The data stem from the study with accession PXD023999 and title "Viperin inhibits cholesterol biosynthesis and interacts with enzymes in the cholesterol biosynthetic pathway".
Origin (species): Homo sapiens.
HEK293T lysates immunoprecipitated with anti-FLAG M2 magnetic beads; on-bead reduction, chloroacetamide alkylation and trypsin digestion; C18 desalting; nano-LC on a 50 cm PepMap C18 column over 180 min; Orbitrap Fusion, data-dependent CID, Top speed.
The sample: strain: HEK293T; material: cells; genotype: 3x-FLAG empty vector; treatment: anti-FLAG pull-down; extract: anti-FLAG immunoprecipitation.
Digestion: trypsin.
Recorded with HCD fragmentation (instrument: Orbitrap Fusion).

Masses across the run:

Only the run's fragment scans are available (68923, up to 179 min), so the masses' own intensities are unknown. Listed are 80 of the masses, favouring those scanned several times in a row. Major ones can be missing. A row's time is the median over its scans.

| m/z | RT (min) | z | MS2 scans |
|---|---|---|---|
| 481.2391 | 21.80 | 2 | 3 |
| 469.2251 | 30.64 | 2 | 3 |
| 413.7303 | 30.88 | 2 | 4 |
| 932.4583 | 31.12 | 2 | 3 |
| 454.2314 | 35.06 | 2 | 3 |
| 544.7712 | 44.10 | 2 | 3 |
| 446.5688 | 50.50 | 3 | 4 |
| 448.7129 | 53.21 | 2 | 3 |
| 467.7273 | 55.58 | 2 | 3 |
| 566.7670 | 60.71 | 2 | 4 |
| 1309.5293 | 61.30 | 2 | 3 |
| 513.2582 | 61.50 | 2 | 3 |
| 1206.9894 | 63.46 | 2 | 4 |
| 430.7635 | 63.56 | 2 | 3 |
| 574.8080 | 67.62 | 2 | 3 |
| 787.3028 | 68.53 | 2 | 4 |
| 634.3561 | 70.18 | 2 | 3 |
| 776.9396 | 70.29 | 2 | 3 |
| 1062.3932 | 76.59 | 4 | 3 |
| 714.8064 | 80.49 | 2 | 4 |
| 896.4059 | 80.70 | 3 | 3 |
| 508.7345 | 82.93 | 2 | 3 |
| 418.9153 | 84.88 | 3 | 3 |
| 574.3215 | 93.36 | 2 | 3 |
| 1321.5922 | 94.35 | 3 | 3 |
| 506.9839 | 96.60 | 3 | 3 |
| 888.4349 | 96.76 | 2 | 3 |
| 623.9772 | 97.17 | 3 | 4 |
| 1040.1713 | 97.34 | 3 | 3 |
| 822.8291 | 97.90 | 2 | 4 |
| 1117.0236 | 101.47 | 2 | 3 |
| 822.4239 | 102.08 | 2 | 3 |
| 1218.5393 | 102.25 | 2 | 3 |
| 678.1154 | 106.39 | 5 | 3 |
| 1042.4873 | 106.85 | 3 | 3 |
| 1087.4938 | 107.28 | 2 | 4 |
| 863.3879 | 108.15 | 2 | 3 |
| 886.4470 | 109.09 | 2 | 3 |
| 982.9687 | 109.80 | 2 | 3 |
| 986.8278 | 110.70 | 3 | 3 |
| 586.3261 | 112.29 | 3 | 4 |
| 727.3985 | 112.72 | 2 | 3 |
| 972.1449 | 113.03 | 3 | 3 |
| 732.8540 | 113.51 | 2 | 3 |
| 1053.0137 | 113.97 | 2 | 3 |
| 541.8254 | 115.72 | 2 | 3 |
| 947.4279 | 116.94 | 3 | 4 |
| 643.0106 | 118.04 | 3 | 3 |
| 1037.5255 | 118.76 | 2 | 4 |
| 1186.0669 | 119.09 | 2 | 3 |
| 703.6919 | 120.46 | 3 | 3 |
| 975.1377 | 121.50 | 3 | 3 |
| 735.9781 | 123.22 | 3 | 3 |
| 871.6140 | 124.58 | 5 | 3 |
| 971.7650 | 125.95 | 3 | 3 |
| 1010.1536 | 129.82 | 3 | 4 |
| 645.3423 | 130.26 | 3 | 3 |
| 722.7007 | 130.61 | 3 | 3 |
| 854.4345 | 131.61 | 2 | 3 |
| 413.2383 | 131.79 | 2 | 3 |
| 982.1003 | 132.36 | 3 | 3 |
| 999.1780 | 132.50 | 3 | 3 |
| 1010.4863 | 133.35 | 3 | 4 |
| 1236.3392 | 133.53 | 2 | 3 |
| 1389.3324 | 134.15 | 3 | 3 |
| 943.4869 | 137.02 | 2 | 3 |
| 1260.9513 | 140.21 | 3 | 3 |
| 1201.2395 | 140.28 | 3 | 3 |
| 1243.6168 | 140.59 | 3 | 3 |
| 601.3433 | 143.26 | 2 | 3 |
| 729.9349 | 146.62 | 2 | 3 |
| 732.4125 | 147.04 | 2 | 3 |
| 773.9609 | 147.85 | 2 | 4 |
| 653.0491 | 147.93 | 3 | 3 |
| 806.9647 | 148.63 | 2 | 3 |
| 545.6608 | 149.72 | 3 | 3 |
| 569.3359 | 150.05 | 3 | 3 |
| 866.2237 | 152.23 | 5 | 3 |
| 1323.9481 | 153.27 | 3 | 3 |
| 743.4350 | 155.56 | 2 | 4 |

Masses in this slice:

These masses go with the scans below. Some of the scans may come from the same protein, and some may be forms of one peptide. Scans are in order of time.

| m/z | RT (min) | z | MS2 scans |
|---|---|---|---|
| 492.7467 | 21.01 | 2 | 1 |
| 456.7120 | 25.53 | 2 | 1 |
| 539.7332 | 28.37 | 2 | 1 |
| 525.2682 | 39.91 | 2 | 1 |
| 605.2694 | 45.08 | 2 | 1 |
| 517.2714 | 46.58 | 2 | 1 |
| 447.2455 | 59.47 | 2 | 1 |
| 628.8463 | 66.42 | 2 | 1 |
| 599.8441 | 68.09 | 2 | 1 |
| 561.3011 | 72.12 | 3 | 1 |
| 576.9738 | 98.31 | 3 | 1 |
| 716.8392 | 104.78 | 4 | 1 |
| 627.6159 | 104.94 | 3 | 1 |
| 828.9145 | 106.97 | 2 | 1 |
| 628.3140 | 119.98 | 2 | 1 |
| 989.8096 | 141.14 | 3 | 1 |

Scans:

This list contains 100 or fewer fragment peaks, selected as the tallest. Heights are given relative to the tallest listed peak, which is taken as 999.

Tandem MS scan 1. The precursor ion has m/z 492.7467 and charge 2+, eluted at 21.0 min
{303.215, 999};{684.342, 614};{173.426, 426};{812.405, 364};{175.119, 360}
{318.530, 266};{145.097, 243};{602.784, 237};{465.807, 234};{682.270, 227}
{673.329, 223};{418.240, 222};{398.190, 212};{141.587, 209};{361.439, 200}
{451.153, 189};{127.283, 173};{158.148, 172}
Sequence: TAQEHDKR [very strong, 99%]
Protein: Vacuolar protein sorting-associated protein VTA1 homolog (VTA1, Q9NP79)
Matched peaks:
175.119	y1
303.215	y2
418.240	y3
684.342	y5
812.405	y6
682.270	b6
398.190	y6-NH3^2
145.097	a2

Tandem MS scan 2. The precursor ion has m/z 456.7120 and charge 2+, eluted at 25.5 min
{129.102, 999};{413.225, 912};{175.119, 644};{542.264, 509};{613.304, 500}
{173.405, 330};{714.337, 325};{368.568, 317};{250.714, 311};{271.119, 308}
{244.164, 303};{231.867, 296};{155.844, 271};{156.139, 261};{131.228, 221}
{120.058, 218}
Sequence: [-17.0265]-QSTAEHTR [very strong, 99%]
Protein: Vacuolar protein sorting-associated protein 72 homolog (VPS72, Q15906)
Matched peaks:
175.119	y1
413.225	y3
542.264	y4
613.304	y5

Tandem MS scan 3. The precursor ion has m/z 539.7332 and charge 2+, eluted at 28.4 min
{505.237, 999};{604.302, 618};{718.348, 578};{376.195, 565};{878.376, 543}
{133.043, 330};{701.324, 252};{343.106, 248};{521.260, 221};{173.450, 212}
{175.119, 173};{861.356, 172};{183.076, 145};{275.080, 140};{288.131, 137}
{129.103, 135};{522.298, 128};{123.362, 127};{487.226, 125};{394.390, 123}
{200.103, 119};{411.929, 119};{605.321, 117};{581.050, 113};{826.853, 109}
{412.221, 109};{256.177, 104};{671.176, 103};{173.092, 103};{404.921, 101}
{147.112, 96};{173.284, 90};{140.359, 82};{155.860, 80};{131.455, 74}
Sequence: EAC[+57.0215]NVESNR [very strong, 99%]
Protein: Protein diaphanous homolog 3 (DIAPH3, Q9NSV4)
Matched peaks:
175.119	y1
376.195	y3
505.237	y4
604.302	y5
718.348	y6
878.376	y7
487.226	y4-H2O
701.324	y6-NH3
861.356	y7-NH3
183.076	b2-H2O
343.106	b3-H2O
173.092	a2
275.080	int(C[+57.0215]N)
133.043	imm(C(cam))

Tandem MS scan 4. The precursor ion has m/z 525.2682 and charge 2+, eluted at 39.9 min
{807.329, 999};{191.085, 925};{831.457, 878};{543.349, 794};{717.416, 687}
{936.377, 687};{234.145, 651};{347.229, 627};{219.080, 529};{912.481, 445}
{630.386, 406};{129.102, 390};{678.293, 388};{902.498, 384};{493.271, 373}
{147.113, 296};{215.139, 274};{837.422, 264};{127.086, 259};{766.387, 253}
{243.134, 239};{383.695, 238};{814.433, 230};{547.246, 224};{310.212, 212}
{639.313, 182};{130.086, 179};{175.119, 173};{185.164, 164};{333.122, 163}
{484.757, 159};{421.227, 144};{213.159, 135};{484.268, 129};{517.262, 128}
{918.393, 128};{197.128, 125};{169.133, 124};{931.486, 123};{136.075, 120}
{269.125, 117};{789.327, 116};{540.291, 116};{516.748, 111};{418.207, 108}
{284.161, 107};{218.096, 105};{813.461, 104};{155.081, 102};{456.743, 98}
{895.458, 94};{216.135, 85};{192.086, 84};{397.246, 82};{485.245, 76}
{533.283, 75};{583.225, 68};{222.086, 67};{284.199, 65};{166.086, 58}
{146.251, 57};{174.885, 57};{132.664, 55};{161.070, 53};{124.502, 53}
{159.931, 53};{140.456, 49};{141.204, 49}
Sequence: M[+15.9949]ANSSPVLSK [very strong, 99%]
Protein: Pre-mRNA-splicing factor CWC25 homolog (CWC25, Q9NXE8)
Matched peaks:
147.113	y1
234.145	y2
347.229	y3
543.349	y5
630.386	y6
717.416	y7
831.457	y8
902.498	y9
219.080	b2
333.122	b3
129.102	y1-H2O
130.086	y1-NH3
216.135	y2-H2O
814.433	y8-NH3
155.081	b2-CH4SO
269.125	b3-CH4SO
639.313	b7-CH4SO
191.085	a2
493.271	precursor-CH4SO^2
169.133	int(PV-CO)
185.164	int(VL-CO)
197.128	int(PV)
213.159	int(VL)
284.161	int(SPV)
310.212	int(PVL)
397.246	int(SPVL)
192.086	a2+i
Likely also present: IEEMENER [z=2] - y1 175.119, b2 243.134, y3 418.207, y4 547.246, y5 678.293, y6 807.329, y7 936.377

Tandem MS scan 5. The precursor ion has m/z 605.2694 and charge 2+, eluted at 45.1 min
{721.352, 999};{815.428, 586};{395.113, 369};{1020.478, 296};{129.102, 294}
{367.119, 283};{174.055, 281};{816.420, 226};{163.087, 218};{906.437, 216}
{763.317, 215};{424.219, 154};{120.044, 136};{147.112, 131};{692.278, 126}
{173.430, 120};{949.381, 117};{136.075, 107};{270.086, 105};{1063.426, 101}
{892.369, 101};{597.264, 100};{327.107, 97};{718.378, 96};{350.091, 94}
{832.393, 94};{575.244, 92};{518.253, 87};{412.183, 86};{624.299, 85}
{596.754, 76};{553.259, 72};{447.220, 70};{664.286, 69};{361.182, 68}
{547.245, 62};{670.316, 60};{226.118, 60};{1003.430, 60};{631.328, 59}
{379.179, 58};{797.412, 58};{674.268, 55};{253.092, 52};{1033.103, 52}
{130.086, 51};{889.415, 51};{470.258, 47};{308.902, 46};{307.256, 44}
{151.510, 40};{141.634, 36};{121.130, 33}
Sequence: C[+57.0215]N[-17.0265]HPSLAEGNK [moderate, 75%]
Protein: Nucleolar protein 14 (NOP14, P78316), if the peptide is right
Matched peaks:
147.112	y1
447.220	y4
518.253	y5
718.378	y7
815.428	y8
395.113	b3
692.278	b6
763.317	b7
892.369	b8
949.381	b9
1063.426	b10
129.102	y1-H2O
130.086	y1-NH3
797.412	y8-H2O
674.268	b6-H2O
367.119	a3
664.286	a6
596.754	precursor-NH3^2

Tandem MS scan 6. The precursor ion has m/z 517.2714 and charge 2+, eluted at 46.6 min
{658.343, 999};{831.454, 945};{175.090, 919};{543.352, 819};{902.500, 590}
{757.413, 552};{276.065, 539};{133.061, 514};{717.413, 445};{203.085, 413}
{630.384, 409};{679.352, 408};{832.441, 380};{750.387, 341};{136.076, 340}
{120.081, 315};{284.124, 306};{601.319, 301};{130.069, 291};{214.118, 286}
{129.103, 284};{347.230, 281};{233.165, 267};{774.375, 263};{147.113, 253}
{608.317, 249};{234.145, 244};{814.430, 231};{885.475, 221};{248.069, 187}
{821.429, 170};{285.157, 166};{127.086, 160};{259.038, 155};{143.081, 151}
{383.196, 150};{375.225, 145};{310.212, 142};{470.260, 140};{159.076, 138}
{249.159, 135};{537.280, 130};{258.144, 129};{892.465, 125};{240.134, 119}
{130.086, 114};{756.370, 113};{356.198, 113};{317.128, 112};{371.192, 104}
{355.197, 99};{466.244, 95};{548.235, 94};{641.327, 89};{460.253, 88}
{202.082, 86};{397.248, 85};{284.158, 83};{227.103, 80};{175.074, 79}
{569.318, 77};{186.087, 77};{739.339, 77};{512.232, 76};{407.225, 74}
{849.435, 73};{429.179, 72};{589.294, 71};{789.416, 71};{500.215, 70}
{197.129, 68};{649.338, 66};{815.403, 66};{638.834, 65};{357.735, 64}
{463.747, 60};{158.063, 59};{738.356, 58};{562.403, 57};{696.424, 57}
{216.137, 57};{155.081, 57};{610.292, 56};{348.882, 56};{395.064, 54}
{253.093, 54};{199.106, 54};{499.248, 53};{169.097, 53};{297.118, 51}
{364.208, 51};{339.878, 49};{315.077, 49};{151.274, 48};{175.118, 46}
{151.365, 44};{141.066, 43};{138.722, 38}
Relative to scan 4, the neutral mass is about 15.99 Da lighter. Shared peaks include that scan's y1, y2, y3, y5, y6, y7, y8 and y9. Shifted by that mass: that scan's b2 to 203.085, b3 to 317.128.
Sequence: MANSSPVLSK [very strong, 99%]
Protein: Pre-mRNA-splicing factor CWC25 homolog (CWC25, Q9NXE8)
Matched peaks:
147.113	y1
234.145	y2
347.230	y3
543.352	y5
630.384	y6
717.413	y7
831.454	y8
902.500	y9
203.085	b2
317.128	b3
129.103	y1-H2O
130.086	y1-NH3
216.137	y2-H2O
814.430	y8-NH3
407.225	y8-H2O^2
885.475	y9-NH3
175.090	a2
310.212	int(PVL)
371.192	int(SSPV)
397.248	int(SPVL)
Likely also present: DC[+57.0215]VGPEVEK [z=2] - b2 276.065, y3 375.225, y5 601.319, y6 658.343, y7 757.413

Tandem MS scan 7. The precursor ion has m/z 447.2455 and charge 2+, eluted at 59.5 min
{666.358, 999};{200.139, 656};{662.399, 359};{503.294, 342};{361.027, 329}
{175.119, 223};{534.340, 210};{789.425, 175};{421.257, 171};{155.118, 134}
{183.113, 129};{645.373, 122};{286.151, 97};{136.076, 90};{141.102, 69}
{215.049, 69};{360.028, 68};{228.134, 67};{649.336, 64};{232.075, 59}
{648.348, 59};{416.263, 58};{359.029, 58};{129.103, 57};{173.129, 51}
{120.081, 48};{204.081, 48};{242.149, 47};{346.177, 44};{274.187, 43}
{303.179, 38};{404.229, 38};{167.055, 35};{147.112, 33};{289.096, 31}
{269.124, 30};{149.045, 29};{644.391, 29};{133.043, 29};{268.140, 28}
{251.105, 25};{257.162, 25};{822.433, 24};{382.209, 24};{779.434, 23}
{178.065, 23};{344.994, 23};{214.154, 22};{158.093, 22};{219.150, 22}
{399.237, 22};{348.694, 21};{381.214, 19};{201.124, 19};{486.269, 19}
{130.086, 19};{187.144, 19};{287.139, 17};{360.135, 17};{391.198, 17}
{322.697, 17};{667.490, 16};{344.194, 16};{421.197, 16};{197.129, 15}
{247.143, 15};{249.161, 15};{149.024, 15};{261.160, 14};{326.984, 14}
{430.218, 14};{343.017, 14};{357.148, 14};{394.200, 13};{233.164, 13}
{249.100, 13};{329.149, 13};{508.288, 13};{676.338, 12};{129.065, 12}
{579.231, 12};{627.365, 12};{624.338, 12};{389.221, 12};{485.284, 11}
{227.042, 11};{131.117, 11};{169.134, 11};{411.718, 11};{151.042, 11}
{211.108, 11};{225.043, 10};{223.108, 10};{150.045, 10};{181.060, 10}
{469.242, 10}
Sequence: NIYSLQR [very strong, 99%]
Protein: Pre-mRNA-splicing factor CWC25 homolog (CWC25, Q9NXE8)
Matched peaks:
175.119	y1
303.179	y2
416.263	y3
503.294	y4
666.358	y5
228.134	b2
391.198	b3
158.093	y1-NH3
286.151	y2-NH3
399.237	y3-NH3
485.284	y4-H2O
486.269	y4-NH3
648.348	y5-H2O
649.336	y5-NH3
211.108	b2-NH3
200.139	a2
173.129	int(SL-CO)
183.113	int(SL-H2O)
201.124	int(SL)
214.154	int(LQ-CO)
223.108	int(YS-CO)
242.149	int(LQ)
251.105	int(YS)
136.076	imm(Y)
Likely also present: AC[+57.0215]QIFVR [z=2] - b2 232.075, y2 274.187, b3 360.135, y3 421.257, y4 534.340, y5 662.399, y6 822.433

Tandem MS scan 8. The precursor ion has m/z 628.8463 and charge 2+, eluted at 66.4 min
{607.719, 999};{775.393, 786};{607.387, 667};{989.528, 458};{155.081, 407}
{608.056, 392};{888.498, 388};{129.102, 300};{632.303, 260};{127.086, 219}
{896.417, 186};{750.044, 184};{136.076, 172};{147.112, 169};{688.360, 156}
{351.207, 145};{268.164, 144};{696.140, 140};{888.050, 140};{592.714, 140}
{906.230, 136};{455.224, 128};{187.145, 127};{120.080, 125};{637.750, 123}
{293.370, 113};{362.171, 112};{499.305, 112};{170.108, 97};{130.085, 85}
Sequence: GPLTISAQENVK [strong, 90%]
Protein: Intersectin-1 (ITSN1, Q15811)
Matched peaks:
147.112	y1
688.360	y6
775.393	y7
989.528	y9
155.081	b2
268.164	b3
129.102	y1-H2O
130.085	y1-NH3
127.086	a2

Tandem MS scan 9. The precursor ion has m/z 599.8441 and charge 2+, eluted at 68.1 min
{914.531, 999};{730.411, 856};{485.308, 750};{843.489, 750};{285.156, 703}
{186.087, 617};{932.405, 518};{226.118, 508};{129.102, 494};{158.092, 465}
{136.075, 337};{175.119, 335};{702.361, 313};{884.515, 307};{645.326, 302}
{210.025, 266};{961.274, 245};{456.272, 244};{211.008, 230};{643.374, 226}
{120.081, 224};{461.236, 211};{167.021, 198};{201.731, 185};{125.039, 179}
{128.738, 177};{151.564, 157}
Sequence: NAVALSASPQLK [very strong, 99%]
Protein: DNA topoisomerase 2-binding protein 1 (TOPBP1, Q92547)
Matched peaks:
485.308	y4
643.374	y6
730.411	y7
843.489	y8
914.531	y9
186.087	b2
285.156	b3
129.102	y1-H2O
158.092	a2
226.118	int(PQ)

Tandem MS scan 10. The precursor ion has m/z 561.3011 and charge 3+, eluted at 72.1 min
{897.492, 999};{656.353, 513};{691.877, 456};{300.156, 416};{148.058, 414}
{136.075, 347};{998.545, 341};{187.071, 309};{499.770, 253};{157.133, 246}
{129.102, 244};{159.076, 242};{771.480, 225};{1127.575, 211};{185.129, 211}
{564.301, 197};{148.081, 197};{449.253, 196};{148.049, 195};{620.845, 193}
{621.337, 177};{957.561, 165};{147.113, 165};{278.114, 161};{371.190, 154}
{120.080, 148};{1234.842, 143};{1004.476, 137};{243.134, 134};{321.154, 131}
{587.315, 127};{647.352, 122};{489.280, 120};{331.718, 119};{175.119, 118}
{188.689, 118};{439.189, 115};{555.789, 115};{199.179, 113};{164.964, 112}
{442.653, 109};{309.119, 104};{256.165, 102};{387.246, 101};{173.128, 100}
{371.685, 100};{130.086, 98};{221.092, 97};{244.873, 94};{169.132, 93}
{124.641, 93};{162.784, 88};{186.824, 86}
Sequence: DALAALETPGRPSQQK [very strong, 99%]
Protein: DNA topoisomerase 2-binding protein 1 (TOPBP1, Q92547)
Matched peaks:
147.113	y1
587.315	y5
897.492	y8
449.253	y8^2
998.545	y9
499.770	y9^2
1127.575	y10
564.301	y10^2
620.845	y11^2
656.353	y12^2
691.877	y13^2
187.071	b2
300.156	b3
371.190	b4
129.102	y1-H2O
130.086	y1-NH3
555.789	y10-NH3^2
647.352	y12-H2O^2
159.076	a2
157.133	int(AL-CO)
185.129	int(AL)
243.134	int(LE)
256.165	int(ALA)

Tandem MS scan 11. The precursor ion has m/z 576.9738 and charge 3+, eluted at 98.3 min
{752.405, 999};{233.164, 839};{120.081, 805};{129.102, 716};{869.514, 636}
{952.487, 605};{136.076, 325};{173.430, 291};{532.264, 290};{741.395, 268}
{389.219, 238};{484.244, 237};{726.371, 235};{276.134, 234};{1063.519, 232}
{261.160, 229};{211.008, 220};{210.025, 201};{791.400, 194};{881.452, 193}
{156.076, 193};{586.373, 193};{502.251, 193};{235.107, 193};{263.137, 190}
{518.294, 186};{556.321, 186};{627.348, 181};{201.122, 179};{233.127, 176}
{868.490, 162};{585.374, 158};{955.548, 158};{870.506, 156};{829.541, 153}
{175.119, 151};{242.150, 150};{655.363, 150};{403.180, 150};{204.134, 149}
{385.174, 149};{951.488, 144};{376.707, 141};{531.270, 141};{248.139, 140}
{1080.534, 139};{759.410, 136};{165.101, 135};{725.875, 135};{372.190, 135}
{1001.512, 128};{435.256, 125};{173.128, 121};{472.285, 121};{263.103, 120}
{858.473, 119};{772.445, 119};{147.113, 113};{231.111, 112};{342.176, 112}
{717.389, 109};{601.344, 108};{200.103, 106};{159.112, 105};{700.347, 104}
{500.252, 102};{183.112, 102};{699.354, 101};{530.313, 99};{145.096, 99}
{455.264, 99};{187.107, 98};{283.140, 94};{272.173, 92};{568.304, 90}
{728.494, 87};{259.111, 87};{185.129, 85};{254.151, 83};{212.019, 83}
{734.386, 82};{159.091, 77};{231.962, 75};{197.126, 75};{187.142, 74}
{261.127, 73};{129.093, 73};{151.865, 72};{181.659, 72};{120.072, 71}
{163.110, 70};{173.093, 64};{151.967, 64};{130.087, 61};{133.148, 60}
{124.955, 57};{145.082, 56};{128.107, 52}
Sequence: LFQFLQAEPHNSLGK [very strong, 99%]
Protein: Enhancer of mRNA-decapping protein 4 (EDC4, Q6P2E9)
Matched peaks:
147.113	y1
204.134	y2
159.112	y3^2
518.294	y5
752.405	y7
376.707	y7^2
881.452	y8
952.487	y9
1080.534	y10
261.160	b2
389.219	b3
129.102	y1-H2O
130.087	y1-NH3
187.107	y2-NH3
734.386	y7-H2O
1063.519	y10-NH3
532.264	y10-NH3^2
725.875	y13-H2O^2
726.371	y13-NH3^2
372.190	b3-NH3
759.410	b6-H2O
233.164	a2
120.081	imm(F)

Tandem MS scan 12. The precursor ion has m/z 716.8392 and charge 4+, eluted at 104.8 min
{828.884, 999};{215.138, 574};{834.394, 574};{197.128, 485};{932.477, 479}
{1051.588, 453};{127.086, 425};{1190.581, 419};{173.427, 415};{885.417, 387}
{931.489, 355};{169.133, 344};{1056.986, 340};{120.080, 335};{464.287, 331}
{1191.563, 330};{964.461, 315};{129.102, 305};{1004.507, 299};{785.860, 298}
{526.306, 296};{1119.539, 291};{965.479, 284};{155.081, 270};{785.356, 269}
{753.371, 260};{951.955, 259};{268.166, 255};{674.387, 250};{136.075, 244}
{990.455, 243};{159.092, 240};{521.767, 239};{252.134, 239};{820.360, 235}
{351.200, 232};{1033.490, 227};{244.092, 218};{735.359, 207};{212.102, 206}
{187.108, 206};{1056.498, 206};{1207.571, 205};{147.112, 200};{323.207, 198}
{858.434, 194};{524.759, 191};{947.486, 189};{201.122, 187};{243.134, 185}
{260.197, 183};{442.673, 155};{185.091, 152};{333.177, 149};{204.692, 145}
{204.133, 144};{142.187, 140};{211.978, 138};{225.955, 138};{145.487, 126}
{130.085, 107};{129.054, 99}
Sequence: GPPVLSSDPNMLSNEEAGHHFEQMLK [strong, 90%]
Protein: Nuclear pore complex protein Nup155 (NUP155, O75694)
Matched peaks:
147.112	y1
260.197	y2
932.477	y7
785.356	y13^2
828.884	y14^2
885.417	y15^2
1056.498	y18^2
155.081	b2
252.134	b3
351.200	b4
464.287	b5
753.371	b8
964.461	b10
129.102	y1-H2O
130.085	y1-NH3
820.360	y14-NH3^2
735.359	b8-H2O
1190.581	b12-H2O
1191.563	b12-NH3
127.086	a2
323.207	a4
120.080	imm(F)
785.860	y13^2+i

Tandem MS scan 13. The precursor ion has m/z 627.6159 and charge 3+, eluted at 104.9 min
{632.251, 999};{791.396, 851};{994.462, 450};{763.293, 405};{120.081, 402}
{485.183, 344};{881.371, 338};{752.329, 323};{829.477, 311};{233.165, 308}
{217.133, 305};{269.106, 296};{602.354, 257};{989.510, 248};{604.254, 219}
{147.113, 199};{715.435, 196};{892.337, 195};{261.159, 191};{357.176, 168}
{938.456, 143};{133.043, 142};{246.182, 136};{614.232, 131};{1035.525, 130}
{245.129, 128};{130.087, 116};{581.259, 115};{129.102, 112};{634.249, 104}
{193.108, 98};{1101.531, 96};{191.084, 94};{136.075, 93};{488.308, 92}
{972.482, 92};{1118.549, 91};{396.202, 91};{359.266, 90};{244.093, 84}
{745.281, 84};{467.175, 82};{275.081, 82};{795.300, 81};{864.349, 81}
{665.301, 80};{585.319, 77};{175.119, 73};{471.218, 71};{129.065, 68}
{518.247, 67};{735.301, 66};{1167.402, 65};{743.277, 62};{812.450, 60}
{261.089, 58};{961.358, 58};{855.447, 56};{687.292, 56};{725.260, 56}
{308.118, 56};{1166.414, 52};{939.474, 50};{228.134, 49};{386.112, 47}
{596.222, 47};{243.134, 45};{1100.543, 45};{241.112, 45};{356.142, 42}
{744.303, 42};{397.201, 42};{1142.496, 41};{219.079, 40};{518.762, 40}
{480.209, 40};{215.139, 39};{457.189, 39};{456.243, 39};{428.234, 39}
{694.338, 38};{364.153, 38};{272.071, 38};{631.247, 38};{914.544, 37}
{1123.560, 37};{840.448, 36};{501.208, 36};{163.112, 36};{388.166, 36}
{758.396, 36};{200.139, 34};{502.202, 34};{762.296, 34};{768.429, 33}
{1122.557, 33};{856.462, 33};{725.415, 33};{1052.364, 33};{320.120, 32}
Sequence: HMSEFMEC[+57.0215]NLNELVK [very strong, 99%]
Protein: Proteasome subunit alpha type-1 (PSMA1, P25786)
Matched peaks:
147.113	y1
246.182	y2
359.266	y3
488.308	y4
602.354	y5
715.435	y6
829.477	y7
989.510	y8
1118.549	y9
269.106	b2
356.142	b3
485.183	b4
632.251	b5
763.293	b6
892.337	b7
1052.364	b8
1166.414	b9
129.102	y1-H2O
130.087	y1-NH3
585.319	y5-NH3
812.450	y7-NH3
972.482	y8-NH3
1100.543	y9-H2O
1101.531	y9-NH3
467.175	b4-H2O
614.232	b5-H2O
745.281	b6-H2O
631.247	b10-H2O^2
241.112	a2
457.189	a4
604.254	a5
735.301	a6
191.084	int(MS-CO)
200.139	int(NL-CO)
215.139	int(EL-CO)
219.079	int(MS)
228.134	int(NL)
243.134	int(EL)
244.093	int(NE)
261.089	int(ME)
275.081	int(C[+57.0215]N)
357.176	int(LNE)
364.153	int(SEF)
388.166	int(C[+57.0215]NL)
456.243	int(NELV)
471.218	int(NLNE)
120.081	imm(F)
133.043	imm(C(cam))

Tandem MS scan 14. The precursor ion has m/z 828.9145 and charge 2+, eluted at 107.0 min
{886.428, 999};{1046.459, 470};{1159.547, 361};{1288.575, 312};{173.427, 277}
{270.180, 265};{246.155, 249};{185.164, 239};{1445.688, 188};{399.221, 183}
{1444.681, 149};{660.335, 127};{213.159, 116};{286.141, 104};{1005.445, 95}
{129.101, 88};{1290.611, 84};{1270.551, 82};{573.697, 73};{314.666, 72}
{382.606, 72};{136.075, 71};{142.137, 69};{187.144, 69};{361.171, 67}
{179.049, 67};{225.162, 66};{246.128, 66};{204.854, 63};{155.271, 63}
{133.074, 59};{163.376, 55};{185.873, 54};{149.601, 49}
Sequence: VIGVELC[+57.0215]PEAVEDAR [very strong, 99%]
Protein: tRNA (uracil-5-)-methyltransferase homolog A (TRMT2A, Q8IZ69)
Matched peaks:
246.155	y2
660.335	y6
886.428	y8
1046.459	y9
1159.547	y10
1288.575	y11
1444.681	y13
213.159	b2
270.180	b3
1270.551	y11-H2O
185.164	a2
286.141	int(GVE)
399.221	int(IGVE)
1445.688	y13+i

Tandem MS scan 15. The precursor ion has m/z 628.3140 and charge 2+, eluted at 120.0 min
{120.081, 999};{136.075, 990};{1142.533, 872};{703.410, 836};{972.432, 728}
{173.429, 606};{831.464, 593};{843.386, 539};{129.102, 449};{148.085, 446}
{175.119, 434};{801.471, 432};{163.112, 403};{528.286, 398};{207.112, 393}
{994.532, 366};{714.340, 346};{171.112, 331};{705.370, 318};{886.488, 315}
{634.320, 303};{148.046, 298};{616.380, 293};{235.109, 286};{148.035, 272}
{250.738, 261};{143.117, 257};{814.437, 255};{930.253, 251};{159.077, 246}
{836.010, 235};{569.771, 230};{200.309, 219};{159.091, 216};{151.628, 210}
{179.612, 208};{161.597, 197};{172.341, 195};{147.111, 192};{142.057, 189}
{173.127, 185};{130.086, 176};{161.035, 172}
Sequence: IGIEEADSFFK [very strong, 99%]
Protein: BLOC-2 complex member HPS3 (HPS3, Q969F9)
Matched peaks:
147.111	y1
528.286	y4
714.340	y6
843.386	y7
972.432	y8
1142.533	y10
171.112	b2
129.102	y1-H2O
130.086	y1-NH3
143.117	a2
120.081	imm(F)

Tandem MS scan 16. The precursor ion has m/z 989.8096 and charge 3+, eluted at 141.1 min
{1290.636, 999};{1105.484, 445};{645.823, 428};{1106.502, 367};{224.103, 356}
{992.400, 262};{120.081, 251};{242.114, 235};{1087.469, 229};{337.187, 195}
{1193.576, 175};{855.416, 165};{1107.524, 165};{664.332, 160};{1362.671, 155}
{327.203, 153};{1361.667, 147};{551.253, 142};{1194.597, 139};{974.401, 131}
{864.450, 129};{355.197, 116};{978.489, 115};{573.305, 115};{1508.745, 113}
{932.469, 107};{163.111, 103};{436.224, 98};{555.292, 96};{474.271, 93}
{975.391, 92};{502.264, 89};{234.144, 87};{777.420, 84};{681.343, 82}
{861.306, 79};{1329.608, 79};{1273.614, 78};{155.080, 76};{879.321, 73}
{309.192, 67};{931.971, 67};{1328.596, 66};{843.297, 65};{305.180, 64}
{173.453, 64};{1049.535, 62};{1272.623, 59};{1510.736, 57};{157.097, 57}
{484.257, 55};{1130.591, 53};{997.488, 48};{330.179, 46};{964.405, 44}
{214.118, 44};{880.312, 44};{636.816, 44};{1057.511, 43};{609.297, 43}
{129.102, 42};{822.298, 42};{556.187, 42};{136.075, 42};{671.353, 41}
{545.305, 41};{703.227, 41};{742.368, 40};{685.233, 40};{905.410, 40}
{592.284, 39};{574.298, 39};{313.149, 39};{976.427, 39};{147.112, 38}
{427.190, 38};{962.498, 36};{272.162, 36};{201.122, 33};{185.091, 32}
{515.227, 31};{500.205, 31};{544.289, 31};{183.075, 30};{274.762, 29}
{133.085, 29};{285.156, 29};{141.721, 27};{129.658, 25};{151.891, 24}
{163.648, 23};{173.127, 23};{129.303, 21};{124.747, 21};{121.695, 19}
Sequence: EAGC[+57.0215]SSETGLLPGSIFAPSGANSLLDMASK [very strong, 99%]
Protein: Pre-mRNA-splicing factor CWC25 homolog (CWC25, Q9NXE8)
Matched peaks:
147.112	y1
234.144	y2
305.180	y3
436.224	y4
551.253	y5
664.332	y6
777.420	y7
864.450	y8
978.489	y9
1049.535	y10
1193.576	y12
1290.636	y13
645.823	y13^2
1361.667	y14
681.343	y14^2
1508.745	y15
931.971	y19^2
822.298	b8
879.321	b9
992.400	b10
1105.484	b11
129.102	y1-H2O
1272.623	y13-H2O
1273.614	y13-NH3
636.816	y13-H2O^2
183.075	b2-H2O
703.227	b7-H2O
861.306	b9-H2O
974.401	b10-H2O
1087.469	b11-H2O
1328.596	b14-H2O
964.405	a10
155.080	int(PG)
157.097	int(PS-CO)
173.127	int(SI-CO)
185.091	int(PS)
201.122	int(SI)
224.103	int(PGS-H2O)
242.114	int(PGS)
272.162	int(TGL)
313.149	int(APSG)
355.197	int(LPGS)
502.264	int(PGSIF)
573.305	int(PGSIFA)
120.081	imm(F)
932.469	y19^2+i
1329.608	b14-H2O+i
1362.671	y14+i

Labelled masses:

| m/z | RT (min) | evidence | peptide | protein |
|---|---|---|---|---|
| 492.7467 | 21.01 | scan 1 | TAQEHDKR | VTA1 |
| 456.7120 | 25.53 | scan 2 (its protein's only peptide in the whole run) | [-17.0265]-QSTAEHTR | VPS72 (rests on one peptide) |
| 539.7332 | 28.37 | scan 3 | EAC[+57.0215]NVESNR | DIAPH3 |
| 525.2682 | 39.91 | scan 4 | M[+15.9949]ANSSPVLSK | CWC25 |
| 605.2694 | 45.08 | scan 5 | C[+57.0215]N[-17.0265]HPSLAEGNK (uncertain) | NOP14, if the peptide is right |
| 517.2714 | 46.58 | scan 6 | MANSSPVLSK | CWC25 |
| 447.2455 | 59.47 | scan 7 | NIYSLQR | CWC25 |
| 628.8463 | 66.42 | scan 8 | GPLTISAQENVK | ITSN1 |
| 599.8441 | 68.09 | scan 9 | NAVALSASPQLK | TOPBP1 |
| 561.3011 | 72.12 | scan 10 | DALAALETPGRPSQQK | TOPBP1 |
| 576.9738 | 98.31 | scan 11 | LFQFLQAEPHNSLGK | EDC4 |
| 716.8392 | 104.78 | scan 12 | GPPVLSSDPNMLSNEEAGHHFEQMLK | NUP155 |
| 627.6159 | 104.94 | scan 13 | HMSEFMEC[+57.0215]NLNELVK | PSMA1 |
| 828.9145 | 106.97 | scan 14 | VIGVELC[+57.0215]PEAVEDAR | TRMT2A |
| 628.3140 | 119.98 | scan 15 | IGIEEADSFFK | HPS3 |
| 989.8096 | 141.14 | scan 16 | EAGC[+57.0215]SSETGLLPGSIFAPSGANSLLDMASK | CWC25 |

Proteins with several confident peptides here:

- Scans 4, 6, 7 and 16: 3 peptides of Pre-mRNA-splicing factor CWC25 homolog (CWC25, Q9NXE8). These scans cover residues 104-133, 214-223 and 407-413 of its 425 residues.
- Scans 9 and 10: 2 peptides of DNA topoisomerase 2-binding protein 1 (TOPBP1, Q92547). These scans cover residues 841-856 and 881-892 of its 1522 residues.